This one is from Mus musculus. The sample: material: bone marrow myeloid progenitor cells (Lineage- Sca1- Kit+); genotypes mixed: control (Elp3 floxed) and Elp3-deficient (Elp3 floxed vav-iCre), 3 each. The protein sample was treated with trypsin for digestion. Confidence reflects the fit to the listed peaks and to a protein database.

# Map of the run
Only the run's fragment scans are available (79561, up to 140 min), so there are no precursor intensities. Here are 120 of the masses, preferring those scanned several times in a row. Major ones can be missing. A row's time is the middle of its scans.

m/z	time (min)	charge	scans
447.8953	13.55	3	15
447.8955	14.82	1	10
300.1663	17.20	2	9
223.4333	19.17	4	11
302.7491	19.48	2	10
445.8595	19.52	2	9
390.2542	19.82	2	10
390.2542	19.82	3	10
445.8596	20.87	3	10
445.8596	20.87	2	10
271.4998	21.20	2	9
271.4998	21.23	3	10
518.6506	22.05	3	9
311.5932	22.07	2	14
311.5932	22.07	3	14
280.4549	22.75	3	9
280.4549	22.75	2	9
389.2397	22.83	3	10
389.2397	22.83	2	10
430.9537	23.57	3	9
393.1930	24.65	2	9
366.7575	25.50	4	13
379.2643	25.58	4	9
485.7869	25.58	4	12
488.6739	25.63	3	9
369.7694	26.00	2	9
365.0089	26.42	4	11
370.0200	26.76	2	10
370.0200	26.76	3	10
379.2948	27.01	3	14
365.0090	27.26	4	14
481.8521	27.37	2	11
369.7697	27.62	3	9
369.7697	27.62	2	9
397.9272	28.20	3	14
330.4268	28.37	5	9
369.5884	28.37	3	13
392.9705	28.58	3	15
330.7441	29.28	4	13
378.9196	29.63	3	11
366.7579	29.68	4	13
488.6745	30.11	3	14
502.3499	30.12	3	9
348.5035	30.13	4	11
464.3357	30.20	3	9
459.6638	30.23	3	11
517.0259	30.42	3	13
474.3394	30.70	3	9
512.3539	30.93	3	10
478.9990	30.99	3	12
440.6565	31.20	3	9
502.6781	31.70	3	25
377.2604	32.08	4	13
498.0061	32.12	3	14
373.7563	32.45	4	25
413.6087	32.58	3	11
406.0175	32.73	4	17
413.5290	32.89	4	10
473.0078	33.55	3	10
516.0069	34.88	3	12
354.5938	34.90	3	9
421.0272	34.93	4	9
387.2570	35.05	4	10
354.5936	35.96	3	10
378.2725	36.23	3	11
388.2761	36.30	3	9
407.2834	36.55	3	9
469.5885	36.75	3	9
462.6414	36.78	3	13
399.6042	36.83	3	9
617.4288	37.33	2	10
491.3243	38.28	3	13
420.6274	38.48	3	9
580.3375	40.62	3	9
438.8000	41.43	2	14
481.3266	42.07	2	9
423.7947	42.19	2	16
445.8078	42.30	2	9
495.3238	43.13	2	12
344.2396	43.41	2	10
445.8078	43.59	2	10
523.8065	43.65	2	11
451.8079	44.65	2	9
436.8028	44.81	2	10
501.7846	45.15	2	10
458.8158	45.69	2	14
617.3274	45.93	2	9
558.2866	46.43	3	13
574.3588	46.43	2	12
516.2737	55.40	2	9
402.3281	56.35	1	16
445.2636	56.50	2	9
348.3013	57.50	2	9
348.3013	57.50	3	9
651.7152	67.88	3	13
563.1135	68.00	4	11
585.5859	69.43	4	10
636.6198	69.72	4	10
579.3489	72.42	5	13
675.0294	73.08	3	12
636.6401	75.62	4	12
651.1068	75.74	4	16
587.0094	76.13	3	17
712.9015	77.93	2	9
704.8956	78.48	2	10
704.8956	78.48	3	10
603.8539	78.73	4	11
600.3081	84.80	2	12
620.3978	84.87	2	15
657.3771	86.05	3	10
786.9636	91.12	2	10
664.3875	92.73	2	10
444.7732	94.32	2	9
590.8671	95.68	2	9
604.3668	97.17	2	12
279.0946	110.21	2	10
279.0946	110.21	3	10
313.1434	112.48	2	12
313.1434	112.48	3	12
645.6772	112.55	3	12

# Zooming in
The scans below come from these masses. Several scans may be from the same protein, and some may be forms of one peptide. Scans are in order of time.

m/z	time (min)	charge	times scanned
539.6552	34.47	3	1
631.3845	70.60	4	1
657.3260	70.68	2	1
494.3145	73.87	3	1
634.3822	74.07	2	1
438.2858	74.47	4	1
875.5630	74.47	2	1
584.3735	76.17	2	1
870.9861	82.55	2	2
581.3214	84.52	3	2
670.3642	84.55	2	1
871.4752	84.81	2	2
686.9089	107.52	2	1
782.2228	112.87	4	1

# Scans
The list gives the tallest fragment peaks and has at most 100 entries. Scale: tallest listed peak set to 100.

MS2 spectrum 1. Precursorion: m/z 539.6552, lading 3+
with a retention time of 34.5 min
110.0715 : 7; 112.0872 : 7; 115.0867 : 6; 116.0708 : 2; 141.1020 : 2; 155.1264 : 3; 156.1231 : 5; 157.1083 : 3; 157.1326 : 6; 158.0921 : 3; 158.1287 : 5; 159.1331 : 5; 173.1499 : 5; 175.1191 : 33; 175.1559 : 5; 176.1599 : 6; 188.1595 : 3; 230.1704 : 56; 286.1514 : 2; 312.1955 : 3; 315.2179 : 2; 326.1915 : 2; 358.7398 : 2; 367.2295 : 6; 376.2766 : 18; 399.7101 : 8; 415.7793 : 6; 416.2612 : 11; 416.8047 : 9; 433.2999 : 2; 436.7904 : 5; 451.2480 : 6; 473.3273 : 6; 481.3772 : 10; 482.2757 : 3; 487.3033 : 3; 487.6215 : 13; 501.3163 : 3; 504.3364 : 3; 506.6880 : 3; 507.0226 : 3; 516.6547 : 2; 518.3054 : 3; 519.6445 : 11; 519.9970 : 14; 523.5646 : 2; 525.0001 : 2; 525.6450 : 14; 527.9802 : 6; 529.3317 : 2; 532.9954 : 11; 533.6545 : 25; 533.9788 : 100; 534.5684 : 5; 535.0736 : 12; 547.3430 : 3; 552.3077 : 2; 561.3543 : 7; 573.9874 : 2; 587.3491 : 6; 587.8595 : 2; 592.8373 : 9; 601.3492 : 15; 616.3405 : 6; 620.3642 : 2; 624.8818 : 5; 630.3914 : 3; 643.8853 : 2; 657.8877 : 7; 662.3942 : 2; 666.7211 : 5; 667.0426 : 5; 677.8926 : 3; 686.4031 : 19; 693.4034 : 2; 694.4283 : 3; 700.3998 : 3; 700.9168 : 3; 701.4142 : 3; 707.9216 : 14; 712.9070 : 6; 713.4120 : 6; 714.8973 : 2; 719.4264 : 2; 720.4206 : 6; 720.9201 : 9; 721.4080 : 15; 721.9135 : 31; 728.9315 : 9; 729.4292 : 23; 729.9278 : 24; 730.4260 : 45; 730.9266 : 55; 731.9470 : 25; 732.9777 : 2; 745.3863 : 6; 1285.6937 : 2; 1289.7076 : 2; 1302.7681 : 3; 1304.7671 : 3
Possible sequences:
* [TMT6plex]-K[TMT6plex]EREAELGAR (99%)
Fragment assignments:
533.98 → precursor-NH3+++
230.17 → whole tag
175.12 → y1
721.91 → b9++
533.65 → precursor-H2O+++
686.40 → b8++
601.35 → b6++
416.26 → y4
592.84 → b6-NH3++
657.89 → b7++
112.09 → imm(R-NH3)
451.25 → y8++
745.39 → y7
616.34 → y6
713.41 → b9-NH3++
712.91 → b9-H2O++
436.79 → b3++
158.09 → y1-NH3
501.32 → b4++
677.89 → b8-NH3++
157.11 → y1-H2O
286.15 → y3-NH3
358.74 → b2++

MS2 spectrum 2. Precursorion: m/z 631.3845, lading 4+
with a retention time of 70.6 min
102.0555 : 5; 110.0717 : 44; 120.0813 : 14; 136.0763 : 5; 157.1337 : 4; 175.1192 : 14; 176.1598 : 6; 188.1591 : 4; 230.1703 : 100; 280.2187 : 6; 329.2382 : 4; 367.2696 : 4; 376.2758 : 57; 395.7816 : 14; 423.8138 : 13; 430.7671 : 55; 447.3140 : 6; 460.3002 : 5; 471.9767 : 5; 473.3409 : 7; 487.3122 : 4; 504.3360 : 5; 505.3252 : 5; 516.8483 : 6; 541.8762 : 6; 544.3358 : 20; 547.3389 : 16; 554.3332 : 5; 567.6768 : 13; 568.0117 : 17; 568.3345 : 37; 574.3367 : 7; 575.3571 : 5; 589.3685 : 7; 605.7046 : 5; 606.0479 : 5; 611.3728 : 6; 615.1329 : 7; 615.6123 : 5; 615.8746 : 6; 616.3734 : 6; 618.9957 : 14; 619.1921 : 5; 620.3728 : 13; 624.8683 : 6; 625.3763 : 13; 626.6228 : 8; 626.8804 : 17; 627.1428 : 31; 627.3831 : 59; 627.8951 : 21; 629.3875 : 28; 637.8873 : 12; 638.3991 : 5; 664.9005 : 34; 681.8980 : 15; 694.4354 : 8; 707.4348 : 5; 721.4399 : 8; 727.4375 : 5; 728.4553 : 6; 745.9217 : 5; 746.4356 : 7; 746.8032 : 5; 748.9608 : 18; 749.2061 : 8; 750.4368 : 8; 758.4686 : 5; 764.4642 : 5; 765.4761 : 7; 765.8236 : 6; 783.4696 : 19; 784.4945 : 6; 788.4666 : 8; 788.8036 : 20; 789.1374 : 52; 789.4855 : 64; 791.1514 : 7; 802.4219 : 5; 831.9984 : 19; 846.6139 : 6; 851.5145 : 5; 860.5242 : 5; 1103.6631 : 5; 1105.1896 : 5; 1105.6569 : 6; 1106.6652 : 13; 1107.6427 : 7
Possible sequences:
* [TMT6plex]-K[TMT6plex]GTDFQLNQLEGK[TMT6plex]K[TMT6plex] (99%)
Fragment assignments:
230.17 → whole tag
376.28 → y1
430.77 → b4++
568.33 → b6++
629.39 → y7-NH3++
832.00 → y10++
626.88 → precursor-H2O++++
681.90 → b8++
395.78 → y3++
120.08 → imm(F)
637.89 → y7++
694.44 → y8++
624.87 → b7++
516.85 → y5++
616.37 → b7-H2O++ isotope
615.87 → b7-H2O++
745.92 → b9++
860.52 → b4
460.30 → y4++
758.47 → y9++
102.06 → imm(E)
367.27 → y2++

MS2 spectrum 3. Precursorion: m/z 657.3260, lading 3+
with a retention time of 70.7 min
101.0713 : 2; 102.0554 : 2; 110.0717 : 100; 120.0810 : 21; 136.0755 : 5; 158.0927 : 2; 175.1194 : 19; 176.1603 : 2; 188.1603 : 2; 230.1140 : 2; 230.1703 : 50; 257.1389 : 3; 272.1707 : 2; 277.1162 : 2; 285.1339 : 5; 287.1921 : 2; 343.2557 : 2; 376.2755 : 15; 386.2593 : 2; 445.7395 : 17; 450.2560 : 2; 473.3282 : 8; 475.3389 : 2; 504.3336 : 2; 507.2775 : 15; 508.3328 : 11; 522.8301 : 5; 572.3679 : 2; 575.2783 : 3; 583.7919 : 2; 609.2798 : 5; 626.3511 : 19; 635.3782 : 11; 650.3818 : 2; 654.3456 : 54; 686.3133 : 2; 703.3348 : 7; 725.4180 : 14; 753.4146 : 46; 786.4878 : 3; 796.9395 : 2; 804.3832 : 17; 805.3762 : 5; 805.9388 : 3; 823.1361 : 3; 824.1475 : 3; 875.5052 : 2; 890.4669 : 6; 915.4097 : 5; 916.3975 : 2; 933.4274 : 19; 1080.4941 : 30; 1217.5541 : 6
Possible sequences:
* [TMT6plex]-GYGFVHFETQEAAER (99%)
Fragment assignments:
110.07 → imm(H)
654.35 → b4
230.17 → whole tag
753.41 → b5
1080.49 → y9
120.08 → imm(F)
175.12 → y1
933.43 → y8
626.35 → a4
445.74 → b6++
804.38 → y7
507.28 → b3
725.42 → a5
703.33 → y6
1217.55 → y10
890.47 → b6
915.41 → y8-H2O
285.13 → internal-HF
136.08 → imm(Y)
609.28 → y10++
575.28 → y5
257.14 → internal-HF-CO
450.26 → b2
583.79 → b8++
686.31 → y6-NH3
101.07 → imm(Q)
277.12 → internal-FE
916.40 → y8-NH3
230.11 → internal-TQ
102.06 → imm(E)
158.09 → y1-NH3
287.19 → b1

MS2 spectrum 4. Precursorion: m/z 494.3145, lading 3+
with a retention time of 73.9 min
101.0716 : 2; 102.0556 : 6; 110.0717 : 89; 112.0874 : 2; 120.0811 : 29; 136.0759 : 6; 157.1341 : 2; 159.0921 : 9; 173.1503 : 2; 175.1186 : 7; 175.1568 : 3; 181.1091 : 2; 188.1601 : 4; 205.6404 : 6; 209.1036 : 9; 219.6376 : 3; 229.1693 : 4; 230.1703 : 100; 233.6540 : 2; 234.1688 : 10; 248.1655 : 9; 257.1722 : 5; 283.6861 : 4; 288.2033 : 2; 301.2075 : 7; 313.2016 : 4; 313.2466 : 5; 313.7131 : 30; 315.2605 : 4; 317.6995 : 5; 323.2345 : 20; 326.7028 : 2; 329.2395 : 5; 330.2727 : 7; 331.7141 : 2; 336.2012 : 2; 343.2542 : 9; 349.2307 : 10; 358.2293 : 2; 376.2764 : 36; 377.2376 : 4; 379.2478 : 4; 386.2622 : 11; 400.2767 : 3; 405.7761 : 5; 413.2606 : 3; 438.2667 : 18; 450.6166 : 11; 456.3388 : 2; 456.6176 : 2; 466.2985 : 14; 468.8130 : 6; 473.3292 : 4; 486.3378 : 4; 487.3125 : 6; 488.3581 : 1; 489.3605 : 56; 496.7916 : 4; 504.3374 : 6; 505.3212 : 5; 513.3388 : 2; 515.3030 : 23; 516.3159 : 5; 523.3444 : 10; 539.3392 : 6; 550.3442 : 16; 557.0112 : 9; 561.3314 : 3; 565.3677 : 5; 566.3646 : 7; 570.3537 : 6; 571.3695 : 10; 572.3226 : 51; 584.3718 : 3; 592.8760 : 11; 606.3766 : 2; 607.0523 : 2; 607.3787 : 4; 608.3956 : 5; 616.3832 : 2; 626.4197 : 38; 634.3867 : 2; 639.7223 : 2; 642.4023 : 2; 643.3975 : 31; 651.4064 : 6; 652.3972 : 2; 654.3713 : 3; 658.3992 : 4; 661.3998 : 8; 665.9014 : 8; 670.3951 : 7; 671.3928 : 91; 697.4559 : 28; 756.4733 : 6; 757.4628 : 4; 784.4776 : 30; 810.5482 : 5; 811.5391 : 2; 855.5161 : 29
Possible sequences:
* [TMT6plex]-LGDGVIAHK[TMT6plex]L (99%)
Fragment assignments:
230.17 → whole tag
671.39 → b5
110.07 → imm(H)
489.36 → y2
572.32 → b4
626.42 → y3
643.40 → a5
313.71 → y3++
784.48 → b6
855.52 → b7
697.46 → y4
515.30 → b3
349.23 → y4++
209.10 → internal-AH
343.25 → b1
566.36 → internal-AHK[TMT6plex]
487.31 → a3
810.55 → y5
405.78 → y5++
315.26 → a1
496.79 → b8++
561.33 → y9-NH3++
400.28 → b2
181.11 → internal-AH-CO

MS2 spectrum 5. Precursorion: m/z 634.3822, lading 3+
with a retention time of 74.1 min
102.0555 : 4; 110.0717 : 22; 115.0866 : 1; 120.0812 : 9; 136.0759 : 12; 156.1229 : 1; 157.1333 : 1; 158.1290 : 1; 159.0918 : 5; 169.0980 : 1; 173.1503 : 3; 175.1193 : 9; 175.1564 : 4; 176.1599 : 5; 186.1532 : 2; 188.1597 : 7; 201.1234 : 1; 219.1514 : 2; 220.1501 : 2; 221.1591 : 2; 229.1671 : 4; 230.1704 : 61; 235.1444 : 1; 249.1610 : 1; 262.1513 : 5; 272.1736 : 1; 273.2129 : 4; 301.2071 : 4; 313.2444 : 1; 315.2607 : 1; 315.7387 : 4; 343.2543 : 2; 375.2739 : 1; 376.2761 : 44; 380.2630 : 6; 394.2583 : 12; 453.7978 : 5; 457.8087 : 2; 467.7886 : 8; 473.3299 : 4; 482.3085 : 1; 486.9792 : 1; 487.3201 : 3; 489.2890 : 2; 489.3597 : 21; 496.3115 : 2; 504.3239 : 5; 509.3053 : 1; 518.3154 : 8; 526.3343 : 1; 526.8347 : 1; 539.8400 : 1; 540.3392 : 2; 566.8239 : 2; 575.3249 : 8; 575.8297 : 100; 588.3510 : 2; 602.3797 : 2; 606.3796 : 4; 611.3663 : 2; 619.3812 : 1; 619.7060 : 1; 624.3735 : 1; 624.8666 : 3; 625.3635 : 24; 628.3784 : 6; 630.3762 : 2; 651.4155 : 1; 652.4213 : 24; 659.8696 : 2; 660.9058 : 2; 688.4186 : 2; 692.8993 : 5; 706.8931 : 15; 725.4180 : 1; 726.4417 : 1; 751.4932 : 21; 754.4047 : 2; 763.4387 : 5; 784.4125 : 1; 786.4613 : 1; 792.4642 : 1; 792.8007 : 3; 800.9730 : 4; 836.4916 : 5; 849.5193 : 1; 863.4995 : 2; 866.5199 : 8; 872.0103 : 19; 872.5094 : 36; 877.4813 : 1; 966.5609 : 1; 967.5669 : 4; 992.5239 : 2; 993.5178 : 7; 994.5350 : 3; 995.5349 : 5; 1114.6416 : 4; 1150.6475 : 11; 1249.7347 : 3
Possible sequences:
* [TMT6plex]-AK[TMT6plex]EFTN[Deamidated]VYIK[TMT6plex] (99%)
Fragment assignments:
575.83 → b6++
230.17 → whole tag
376.28 → y1
625.36 → b7++
652.42 → y3
751.49 → y4
489.36 → y2
706.89 → b8++
394.26 → b3++
136.08 → imm(Y)
1150.65 → b6
120.08 → imm(F)
467.79 → b4++
866.52 → y5
518.32 → b5++
628.38 → precursor-H2O+++
763.44 → b9++
1114.64 → y7
301.21 → b1
273.21 → a1
967.57 → y6
102.06 → imm(E)
800.97 → y9++
566.82 → b6-H2O++
509.31 → b5-H2O++
792.46 → y9-NH3++

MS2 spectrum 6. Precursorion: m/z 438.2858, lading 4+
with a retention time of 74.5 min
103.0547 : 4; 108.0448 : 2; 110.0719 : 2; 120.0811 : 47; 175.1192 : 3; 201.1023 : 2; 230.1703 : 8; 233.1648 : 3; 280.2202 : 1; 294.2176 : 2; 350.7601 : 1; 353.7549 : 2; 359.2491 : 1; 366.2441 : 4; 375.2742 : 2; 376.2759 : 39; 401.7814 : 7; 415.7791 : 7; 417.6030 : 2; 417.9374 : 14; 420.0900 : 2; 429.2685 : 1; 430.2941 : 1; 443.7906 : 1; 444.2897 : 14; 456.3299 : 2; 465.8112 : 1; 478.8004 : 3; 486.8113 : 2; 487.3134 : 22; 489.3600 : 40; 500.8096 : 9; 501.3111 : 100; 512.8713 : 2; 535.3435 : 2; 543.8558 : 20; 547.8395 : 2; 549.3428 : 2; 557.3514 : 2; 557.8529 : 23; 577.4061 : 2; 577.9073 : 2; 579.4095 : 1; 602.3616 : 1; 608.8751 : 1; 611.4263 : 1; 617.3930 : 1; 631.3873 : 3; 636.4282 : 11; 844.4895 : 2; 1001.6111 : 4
Possible sequences:
* [TMT6plex]-K[TMT6plex]SGVGNIFIK[TMT6plex] (99%)
Fragment assignments:
501.31 → b6++
120.08 → imm(F)
489.36 → y2
376.28 → y1
557.85 → b7++
444.29 → b5++
636.43 → y3
230.17 → whole tag
415.78 → b4++
1001.61 → b6
366.24 → b3++
631.39 → b8++
549.34 → b7-NH3++
294.22 → b1++
359.25 → y1-NH3

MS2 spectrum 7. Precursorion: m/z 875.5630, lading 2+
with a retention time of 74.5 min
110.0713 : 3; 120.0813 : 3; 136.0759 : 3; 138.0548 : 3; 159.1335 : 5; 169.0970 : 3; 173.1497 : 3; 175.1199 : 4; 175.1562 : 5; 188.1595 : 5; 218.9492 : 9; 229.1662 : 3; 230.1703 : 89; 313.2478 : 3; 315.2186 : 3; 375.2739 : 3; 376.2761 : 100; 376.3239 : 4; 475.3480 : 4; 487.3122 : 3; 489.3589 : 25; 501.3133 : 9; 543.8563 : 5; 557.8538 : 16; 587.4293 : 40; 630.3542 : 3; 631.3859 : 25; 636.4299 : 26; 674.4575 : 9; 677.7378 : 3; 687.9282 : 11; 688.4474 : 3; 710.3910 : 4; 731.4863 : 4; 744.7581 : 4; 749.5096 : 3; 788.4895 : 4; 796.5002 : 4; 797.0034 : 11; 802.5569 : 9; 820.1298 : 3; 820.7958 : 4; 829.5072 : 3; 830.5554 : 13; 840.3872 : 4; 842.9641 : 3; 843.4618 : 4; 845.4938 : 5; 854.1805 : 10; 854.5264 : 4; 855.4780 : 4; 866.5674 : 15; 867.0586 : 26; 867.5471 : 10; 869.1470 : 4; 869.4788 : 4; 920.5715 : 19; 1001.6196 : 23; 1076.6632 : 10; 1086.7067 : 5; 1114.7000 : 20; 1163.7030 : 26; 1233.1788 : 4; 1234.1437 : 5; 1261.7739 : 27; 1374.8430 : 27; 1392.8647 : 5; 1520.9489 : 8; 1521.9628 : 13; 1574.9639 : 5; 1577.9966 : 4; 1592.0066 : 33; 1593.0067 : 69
Same neutral mass as scan 6, in a different charge state and at about the same time. The peaks in common include that scan's b6, b6++, b7++, b8++, y1, y2 and y3.
Possible sequences:
* [TMT6plex]-K[TMT6plex]SGVGNIFIK[TMT6plex] (99%)
Fragment assignments:
376.28 → y1
230.17 → whole tag
587.43 → b1
1374.84 → b9
1261.77 → b8
636.43 → y3
1163.70 → y9
867.06 → precursor-NH3++
631.39 → b8++
489.36 → y2
1001.62 → b6
1114.70 → b7
920.57 → y6
557.85 → b7++
866.57 → precursor-H2O++
830.56 → b4
687.93 → b9++
1076.66 → y8
674.46 → b2
501.31 → b6++
802.56 → a4
1086.71 → a7
731.49 → b3
749.51 → y4
120.08 → imm(F)

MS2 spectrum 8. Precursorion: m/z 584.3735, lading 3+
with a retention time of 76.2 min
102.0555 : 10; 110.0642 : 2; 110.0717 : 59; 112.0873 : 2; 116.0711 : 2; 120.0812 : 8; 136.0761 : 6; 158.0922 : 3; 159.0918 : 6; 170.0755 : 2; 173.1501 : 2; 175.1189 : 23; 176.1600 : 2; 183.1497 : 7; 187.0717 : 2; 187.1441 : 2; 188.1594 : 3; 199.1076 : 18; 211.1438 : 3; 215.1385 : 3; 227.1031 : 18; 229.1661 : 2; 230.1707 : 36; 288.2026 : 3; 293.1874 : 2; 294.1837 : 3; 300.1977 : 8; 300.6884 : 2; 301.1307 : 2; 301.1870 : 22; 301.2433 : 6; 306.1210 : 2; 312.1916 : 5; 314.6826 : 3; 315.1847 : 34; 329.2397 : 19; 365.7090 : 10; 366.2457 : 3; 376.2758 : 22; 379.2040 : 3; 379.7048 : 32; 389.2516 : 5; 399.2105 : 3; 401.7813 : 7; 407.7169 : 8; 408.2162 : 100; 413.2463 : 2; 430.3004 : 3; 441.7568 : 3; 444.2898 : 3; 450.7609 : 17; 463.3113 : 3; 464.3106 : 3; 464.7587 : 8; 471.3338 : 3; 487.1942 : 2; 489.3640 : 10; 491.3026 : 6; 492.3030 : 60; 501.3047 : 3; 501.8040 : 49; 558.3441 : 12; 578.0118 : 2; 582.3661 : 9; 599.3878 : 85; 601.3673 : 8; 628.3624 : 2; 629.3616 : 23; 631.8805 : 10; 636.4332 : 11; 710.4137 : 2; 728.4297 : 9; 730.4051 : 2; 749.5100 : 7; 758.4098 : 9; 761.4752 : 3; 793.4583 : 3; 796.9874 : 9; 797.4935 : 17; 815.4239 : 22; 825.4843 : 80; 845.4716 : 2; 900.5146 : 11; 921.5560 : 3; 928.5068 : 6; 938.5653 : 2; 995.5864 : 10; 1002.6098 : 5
Against scan 6, the neutral mass is about 0.98 Da heavier. The peaks in common include that scan's b3++, b5++, y1, y2 and y3. Moved by the same mass, divided by the ion's charge: that scan's b6 to 1002.61, b6++ to 501.80, b7++ to 558.34, b8++ to 631.88.
Possible sequences:
* [TMT6plex]-K[TMT6plex]SGVGN[Deamidated]IFIK[TMT6plex] (80%)
Fragment assignments:
501.80 → b6++
230.17 → whole tag
376.28 → y1
558.34 → b7++
636.43 → y3
631.88 → b8++
489.36 → y2
120.08 → imm(F)
749.51 → y4
1002.61 → b6
921.56 → y6
444.29 → b5++
366.25 → b3++

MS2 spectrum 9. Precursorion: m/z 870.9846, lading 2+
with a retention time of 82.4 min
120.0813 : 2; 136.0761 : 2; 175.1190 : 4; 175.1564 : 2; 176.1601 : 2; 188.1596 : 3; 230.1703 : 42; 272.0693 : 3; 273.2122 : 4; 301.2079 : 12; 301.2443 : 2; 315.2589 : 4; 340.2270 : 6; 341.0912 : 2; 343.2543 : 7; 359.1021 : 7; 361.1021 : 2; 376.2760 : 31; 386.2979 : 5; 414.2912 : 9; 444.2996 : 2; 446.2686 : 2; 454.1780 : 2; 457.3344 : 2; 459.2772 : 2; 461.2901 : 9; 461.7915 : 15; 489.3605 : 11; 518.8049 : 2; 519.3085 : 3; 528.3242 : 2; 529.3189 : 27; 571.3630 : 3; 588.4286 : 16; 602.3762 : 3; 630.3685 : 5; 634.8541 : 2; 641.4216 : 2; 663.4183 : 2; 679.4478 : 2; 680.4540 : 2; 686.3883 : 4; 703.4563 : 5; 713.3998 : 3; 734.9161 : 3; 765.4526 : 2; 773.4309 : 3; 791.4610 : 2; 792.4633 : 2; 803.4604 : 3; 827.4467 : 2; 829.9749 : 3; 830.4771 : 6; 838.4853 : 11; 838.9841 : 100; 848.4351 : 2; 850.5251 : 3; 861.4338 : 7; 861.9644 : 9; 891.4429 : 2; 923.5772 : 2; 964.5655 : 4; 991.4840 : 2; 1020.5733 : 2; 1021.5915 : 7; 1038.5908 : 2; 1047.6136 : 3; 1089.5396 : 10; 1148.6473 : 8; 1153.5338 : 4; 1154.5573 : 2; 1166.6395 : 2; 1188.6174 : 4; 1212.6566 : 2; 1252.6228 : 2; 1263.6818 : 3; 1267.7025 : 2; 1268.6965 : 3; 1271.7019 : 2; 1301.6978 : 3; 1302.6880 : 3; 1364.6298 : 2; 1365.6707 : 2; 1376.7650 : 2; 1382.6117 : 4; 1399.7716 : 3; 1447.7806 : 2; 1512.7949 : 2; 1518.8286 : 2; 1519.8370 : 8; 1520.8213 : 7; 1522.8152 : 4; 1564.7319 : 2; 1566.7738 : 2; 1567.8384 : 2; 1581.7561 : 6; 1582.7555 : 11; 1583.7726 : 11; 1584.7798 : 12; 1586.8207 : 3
Possible sequences:
* [TMT6plex]-ALDTM[Oxidation]NFDVIK[TMT6plex] (99%)
Fragment assignments:
838.98 → precursor-CH4SO++
230.17 → whole tag
376.28 → y1
529.32 → b3
588.43 → y3
301.21 → b1
489.36 → y2
1089.54 → b8-CH4SO
414.29 → b2
1148.65 → y8-CH4SO
630.37 → b4
386.30 → a2
703.46 → y4
273.21 → a1
1188.62 → b9-CH4SO
964.57 → y6
1153.53 → b8
1263.68 → y9-CH4SO
1301.70 → b10-CH4SO
850.53 → y5
713.40 → b5-CH4SO
602.38 → a4
1212.66 → y8
827.45 → b6-CH4SO
120.08 → imm(F)
1252.62 → b9
1376.77 → y10-CH4SO
891.44 → b6

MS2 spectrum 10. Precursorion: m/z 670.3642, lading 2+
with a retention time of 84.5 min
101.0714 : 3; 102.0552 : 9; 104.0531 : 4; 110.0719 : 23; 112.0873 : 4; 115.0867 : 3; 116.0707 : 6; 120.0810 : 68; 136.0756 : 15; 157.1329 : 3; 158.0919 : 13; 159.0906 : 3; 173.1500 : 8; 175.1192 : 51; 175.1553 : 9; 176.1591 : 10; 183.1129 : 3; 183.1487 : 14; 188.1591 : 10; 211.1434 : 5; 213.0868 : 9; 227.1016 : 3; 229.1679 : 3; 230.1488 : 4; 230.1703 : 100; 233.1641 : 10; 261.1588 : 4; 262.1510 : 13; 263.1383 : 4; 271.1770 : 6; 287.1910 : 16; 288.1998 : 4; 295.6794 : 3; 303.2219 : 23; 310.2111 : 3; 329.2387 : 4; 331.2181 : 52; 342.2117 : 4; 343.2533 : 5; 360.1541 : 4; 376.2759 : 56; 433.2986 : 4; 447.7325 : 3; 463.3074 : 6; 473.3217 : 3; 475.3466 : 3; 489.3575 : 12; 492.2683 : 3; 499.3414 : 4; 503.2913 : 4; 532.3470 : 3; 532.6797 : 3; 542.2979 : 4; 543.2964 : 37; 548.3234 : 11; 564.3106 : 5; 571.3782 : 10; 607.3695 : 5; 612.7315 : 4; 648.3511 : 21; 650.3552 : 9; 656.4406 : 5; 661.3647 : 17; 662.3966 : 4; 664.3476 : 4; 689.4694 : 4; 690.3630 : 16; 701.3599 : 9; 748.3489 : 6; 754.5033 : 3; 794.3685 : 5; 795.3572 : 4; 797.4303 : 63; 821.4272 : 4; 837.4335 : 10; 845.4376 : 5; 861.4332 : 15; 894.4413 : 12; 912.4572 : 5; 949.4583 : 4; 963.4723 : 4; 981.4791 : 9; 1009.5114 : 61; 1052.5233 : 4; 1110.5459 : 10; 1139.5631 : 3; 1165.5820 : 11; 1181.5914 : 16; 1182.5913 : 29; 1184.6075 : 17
Possible sequences:
* [TMT6plex]-TPDFFGSALR (99%)
Fragment assignments:
230.17 → whole tag
120.08 → imm(F)
797.43 → y7
1009.51 → y9
331.22 → b1
175.12 → y1
543.30 → b3
303.22 → a1
661.36 → precursor-H2O++
690.36 → b4
158.09 → y1-NH3
894.44 → b6
837.43 → b5
981.48 → b7
213.09 → internal-PD
650.36 → y6
271.18 → y2-NH3
912.46 → y8
1052.52 → b8
360.15 → internal-PDF
288.20 → y2
342.21 → y3-NH3
503.29 → y5
112.09 → imm(R-NH3)
963.47 → b7-H2O
447.73 → y8-H2O++

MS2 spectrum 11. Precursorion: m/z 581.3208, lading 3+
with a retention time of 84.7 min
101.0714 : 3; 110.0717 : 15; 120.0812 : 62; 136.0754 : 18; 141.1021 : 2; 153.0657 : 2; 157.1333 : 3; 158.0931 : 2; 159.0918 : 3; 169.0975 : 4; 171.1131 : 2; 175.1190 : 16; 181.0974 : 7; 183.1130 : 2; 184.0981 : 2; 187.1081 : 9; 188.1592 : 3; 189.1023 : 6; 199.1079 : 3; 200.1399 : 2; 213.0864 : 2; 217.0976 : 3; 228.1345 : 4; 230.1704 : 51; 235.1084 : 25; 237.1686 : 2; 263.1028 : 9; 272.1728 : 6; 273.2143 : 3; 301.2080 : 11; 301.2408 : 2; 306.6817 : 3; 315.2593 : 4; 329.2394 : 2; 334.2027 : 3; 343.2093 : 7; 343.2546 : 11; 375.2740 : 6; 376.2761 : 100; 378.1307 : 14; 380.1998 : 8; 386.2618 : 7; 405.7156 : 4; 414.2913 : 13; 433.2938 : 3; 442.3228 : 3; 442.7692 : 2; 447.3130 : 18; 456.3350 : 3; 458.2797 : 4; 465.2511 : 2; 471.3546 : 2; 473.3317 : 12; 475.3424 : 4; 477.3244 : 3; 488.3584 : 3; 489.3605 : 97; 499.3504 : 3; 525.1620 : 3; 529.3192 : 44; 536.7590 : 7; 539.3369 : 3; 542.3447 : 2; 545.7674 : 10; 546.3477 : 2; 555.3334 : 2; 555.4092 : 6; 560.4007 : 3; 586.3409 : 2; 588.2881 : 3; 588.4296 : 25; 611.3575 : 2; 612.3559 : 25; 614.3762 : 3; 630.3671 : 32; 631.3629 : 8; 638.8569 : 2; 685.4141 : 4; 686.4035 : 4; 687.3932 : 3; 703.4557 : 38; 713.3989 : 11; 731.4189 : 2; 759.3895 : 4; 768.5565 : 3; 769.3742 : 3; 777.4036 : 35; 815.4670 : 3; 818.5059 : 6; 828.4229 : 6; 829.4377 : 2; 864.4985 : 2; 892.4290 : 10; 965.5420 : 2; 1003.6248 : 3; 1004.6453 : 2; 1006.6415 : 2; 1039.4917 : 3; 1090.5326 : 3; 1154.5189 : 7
Compared with scan 9, this peptide measures about 0.99 Da heavier. The peaks in common include scan 9's b1, b2, b3, b4, y1, y2, y3 and y4. Shifted by that mass: that scan's b6 to 892.43, b8 to 1154.52.
Possible sequences:
* [TMT6plex]-ALDTM[Oxidation]N[Deamidated]FDVIK[TMT6plex] (99%)
Fragment assignments:
376.28 → y1
489.36 → y2
120.08 → imm(F)
230.17 → whole tag
529.32 → b3
703.46 → y4
777.40 → b5
630.37 → b4
235.11 → internal-N[Deamidated]F-CO
588.43 → y3
612.36 → b4-H2O
378.13 → internal-N[Deamidated]FD
414.29 → b2
301.21 → b1
713.40 → b5-CH4SO
892.43 → b6
263.10 → internal-N[Deamidated]F
1154.52 → b8
759.39 → b5-H2O
525.16 → internal-M[Oxidation]N[Deamidated]FD
273.21 → a1
1090.53 → b8-CH4SO
1039.49 → b7

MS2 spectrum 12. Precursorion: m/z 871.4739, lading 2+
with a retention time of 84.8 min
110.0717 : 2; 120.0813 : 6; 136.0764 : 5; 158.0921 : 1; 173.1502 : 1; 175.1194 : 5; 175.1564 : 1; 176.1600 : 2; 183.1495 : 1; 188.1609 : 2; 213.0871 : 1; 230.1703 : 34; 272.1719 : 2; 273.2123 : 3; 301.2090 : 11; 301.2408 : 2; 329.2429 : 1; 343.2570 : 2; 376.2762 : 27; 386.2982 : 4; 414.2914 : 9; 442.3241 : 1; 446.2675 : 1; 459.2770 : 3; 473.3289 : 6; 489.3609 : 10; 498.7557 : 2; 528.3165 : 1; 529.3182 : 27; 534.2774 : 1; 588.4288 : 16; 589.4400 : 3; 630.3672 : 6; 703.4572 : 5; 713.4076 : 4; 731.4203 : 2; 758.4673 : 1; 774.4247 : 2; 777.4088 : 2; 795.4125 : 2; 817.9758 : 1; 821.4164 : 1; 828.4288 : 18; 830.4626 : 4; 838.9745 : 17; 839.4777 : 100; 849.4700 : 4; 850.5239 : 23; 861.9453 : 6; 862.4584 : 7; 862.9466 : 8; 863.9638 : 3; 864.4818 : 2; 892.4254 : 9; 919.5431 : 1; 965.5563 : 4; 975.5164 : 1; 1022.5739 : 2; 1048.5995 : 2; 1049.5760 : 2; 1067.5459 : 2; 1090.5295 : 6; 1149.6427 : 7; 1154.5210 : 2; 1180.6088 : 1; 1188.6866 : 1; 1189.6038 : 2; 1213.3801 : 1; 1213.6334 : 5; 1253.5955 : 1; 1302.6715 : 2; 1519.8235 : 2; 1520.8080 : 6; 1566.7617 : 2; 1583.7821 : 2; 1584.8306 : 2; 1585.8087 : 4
Same neutral mass as scan 11, at another charge and at about the same time. Shared peaks include that scan's b4, b5, b6, b8, y1, y2, y3 and y4.
Possible sequences:
* [TMT6plex]-ALDTM[Oxidation]N[Deamidated]FDVIK[TMT6plex] (99%)
Fragment assignments:
839.48 → precursor-CH4SO++
230.17 → whole tag
529.32 → b3
376.28 → y1
850.52 → y5
828.43 → b6-CH4SO
588.43 → y3
301.21 → b1
489.36 → y2
892.43 → b6
414.29 → b2
1149.64 → y8-CH4SO
630.37 → b4
120.08 → imm(F)
1090.53 → b8-CH4SO
703.46 → y4
1213.63 → y8
965.56 → y6
713.41 → b5-CH4SO
386.30 → a2
273.21 → a1
777.41 → b5
1302.67 → b10-CH4SO
1154.52 → b8
1253.60 → b9

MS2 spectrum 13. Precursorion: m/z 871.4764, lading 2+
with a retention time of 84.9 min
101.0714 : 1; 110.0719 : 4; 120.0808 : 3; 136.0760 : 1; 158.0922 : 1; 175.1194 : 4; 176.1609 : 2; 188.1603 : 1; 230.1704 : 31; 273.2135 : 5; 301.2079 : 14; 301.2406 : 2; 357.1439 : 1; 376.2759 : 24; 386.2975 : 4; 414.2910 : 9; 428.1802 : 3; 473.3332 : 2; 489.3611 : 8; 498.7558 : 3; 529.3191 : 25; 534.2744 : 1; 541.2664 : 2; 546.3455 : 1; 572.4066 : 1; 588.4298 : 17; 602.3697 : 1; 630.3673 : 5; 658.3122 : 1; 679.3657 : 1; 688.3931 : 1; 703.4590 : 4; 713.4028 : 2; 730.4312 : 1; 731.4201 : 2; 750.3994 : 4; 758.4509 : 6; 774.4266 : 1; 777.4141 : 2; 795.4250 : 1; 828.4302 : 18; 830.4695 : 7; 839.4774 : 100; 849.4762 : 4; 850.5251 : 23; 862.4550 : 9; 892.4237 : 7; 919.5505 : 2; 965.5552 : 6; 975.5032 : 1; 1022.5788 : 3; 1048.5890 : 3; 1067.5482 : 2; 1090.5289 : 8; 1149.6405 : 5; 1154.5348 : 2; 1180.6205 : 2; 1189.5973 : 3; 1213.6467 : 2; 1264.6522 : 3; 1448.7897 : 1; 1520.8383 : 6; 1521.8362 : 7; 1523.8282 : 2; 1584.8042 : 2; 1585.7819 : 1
Same neutral mass as scan 11, in a different charge state and at about the same time. Shared peaks include scan 11's b4, b5, b6, b8, y1, y2, y3 and y4.
Possible sequences:
* [TMT6plex]-ALDTM[Oxidation]N[Deamidated]FDVIK[TMT6plex] (99%)
Fragment assignments:
839.48 → precursor-CH4SO++
230.17 → whole tag
529.32 → b3
376.28 → y1
850.53 → y5
828.43 → b6-CH4SO
588.43 → y3
301.21 → b1
414.29 → b2
489.36 → y2
1090.53 → b8-CH4SO
892.42 → b6
965.56 → y6
1149.64 → y8-CH4SO
630.37 → b4
273.21 → a1
703.46 → y4
386.30 → a2
1048.59 → y7-CH4SO
1189.60 → b9-CH4SO
120.08 → imm(F)
777.41 → b5
1154.53 → b8
713.40 → b5-CH4SO
1213.65 → y8
975.50 → b7-CH4SO
602.37 → a4

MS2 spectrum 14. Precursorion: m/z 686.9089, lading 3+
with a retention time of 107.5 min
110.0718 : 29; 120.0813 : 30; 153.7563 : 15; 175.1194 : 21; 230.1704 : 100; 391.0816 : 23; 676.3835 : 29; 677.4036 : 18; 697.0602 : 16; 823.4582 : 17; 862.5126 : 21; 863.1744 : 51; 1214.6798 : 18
Possible sequences: unknown

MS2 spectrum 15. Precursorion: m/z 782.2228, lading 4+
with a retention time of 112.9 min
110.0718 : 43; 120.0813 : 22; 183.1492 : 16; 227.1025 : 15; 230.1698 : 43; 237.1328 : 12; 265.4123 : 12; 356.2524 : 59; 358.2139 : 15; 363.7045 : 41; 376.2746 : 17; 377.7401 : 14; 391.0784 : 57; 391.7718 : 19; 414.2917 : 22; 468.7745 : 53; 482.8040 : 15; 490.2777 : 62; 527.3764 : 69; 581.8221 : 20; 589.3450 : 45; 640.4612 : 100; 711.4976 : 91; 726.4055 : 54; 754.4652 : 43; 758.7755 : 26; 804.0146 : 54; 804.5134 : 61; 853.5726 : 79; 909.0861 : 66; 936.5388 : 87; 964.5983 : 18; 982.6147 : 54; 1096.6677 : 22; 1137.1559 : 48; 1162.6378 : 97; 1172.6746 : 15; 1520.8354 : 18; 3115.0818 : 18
Possible sequences:
* [TMT6plex]-AIILAAAPGEK[TMT6plex]LPLFPEPLHVFAPR (99%)
Fragment assignments:
640.46 → b4
1162.64 → y10
711.50 → b5
936.54 → y8
853.57 → b7
527.38 → b3
909.09 → b14++
490.28 → y4
804.51 → b12++ isotope
726.41 → y6
982.61 → b15++
804.01 → b12++
468.77 → y8++
1137.16 → y18++
589.35 → y5
230.17 → whole tag
110.07 → imm(H)
754.47 → internal-PGEK[TMT6plex]L
363.70 → y6++
414.29 → b2
120.08 → imm(F)
581.82 → y10++
358.21 → internal-PLF
227.10 → internal-PE
1172.67 → y19++
237.13 → internal-HV

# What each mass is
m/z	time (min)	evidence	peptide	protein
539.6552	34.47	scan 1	[TMT6plex]-K[TMT6plex]EREAELGAR	Pabpc1
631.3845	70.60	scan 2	[TMT6plex]-K[TMT6plex]GTDFQLNQLEGK[TMT6plex]K[TMT6plex]	Tf
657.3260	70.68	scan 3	[TMT6plex]-GYGFVHFETQEAAER	Pabpc1
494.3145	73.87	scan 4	[TMT6plex]-LGDGVIAHK[TMT6plex]L	Dnmt1
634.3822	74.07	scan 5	[TMT6plex]-AK[TMT6plex]EFTN[Deamidated]VYIK[TMT6plex]	Pabpc1
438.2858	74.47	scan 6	[TMT6plex]-K[TMT6plex]SGVGNIFIK[TMT6plex]	Pabpc1
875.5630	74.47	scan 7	[TMT6plex]-K[TMT6plex]SGVGNIFIK[TMT6plex]	Pabpc1
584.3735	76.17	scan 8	[TMT6plex]-K[TMT6plex]SGVGN[Deamidated]IFIK[TMT6plex] (uncertain)	Pabpc1, if the peptide is right
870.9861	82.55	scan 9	[TMT6plex]-ALDTM[Oxidation]NFDVIK[TMT6plex]	Pabpc1
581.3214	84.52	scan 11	[TMT6plex]-ALDTM[Oxidation]N[Deamidated]FDVIK[TMT6plex]	Pabpc1
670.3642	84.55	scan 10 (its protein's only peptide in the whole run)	[TMT6plex]-TPDFFGSALR	Itga5 (rests on one peptide)
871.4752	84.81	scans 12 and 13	[TMT6plex]-ALDTM[Oxidation]N[Deamidated]FDVIK[TMT6plex]	Pabpc1
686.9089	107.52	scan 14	not assigned	-
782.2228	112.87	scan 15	[TMT6plex]-AIILAAAPGEK[TMT6plex]LPLFPEPLHVFAPR	Dnmt1

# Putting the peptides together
- Scans 1, 3, 5, 6, 7, 9, 11, 12 and 13: 5 peptides of Polyadenylate-binding protein 1 (Pabpc1, P29341). These scans cover residues 68-78, 95-104, 139-153 and 177-196 of its 636 residues. Scan 8 may belong here too.
- Scans 4 and 15: 2 peptides of DNA (cytosine-5)-methyltransferase 1 (Dnmt1, P13864). These scans cover residues 1316-1340 and 1449-1458 of its 1620 residues.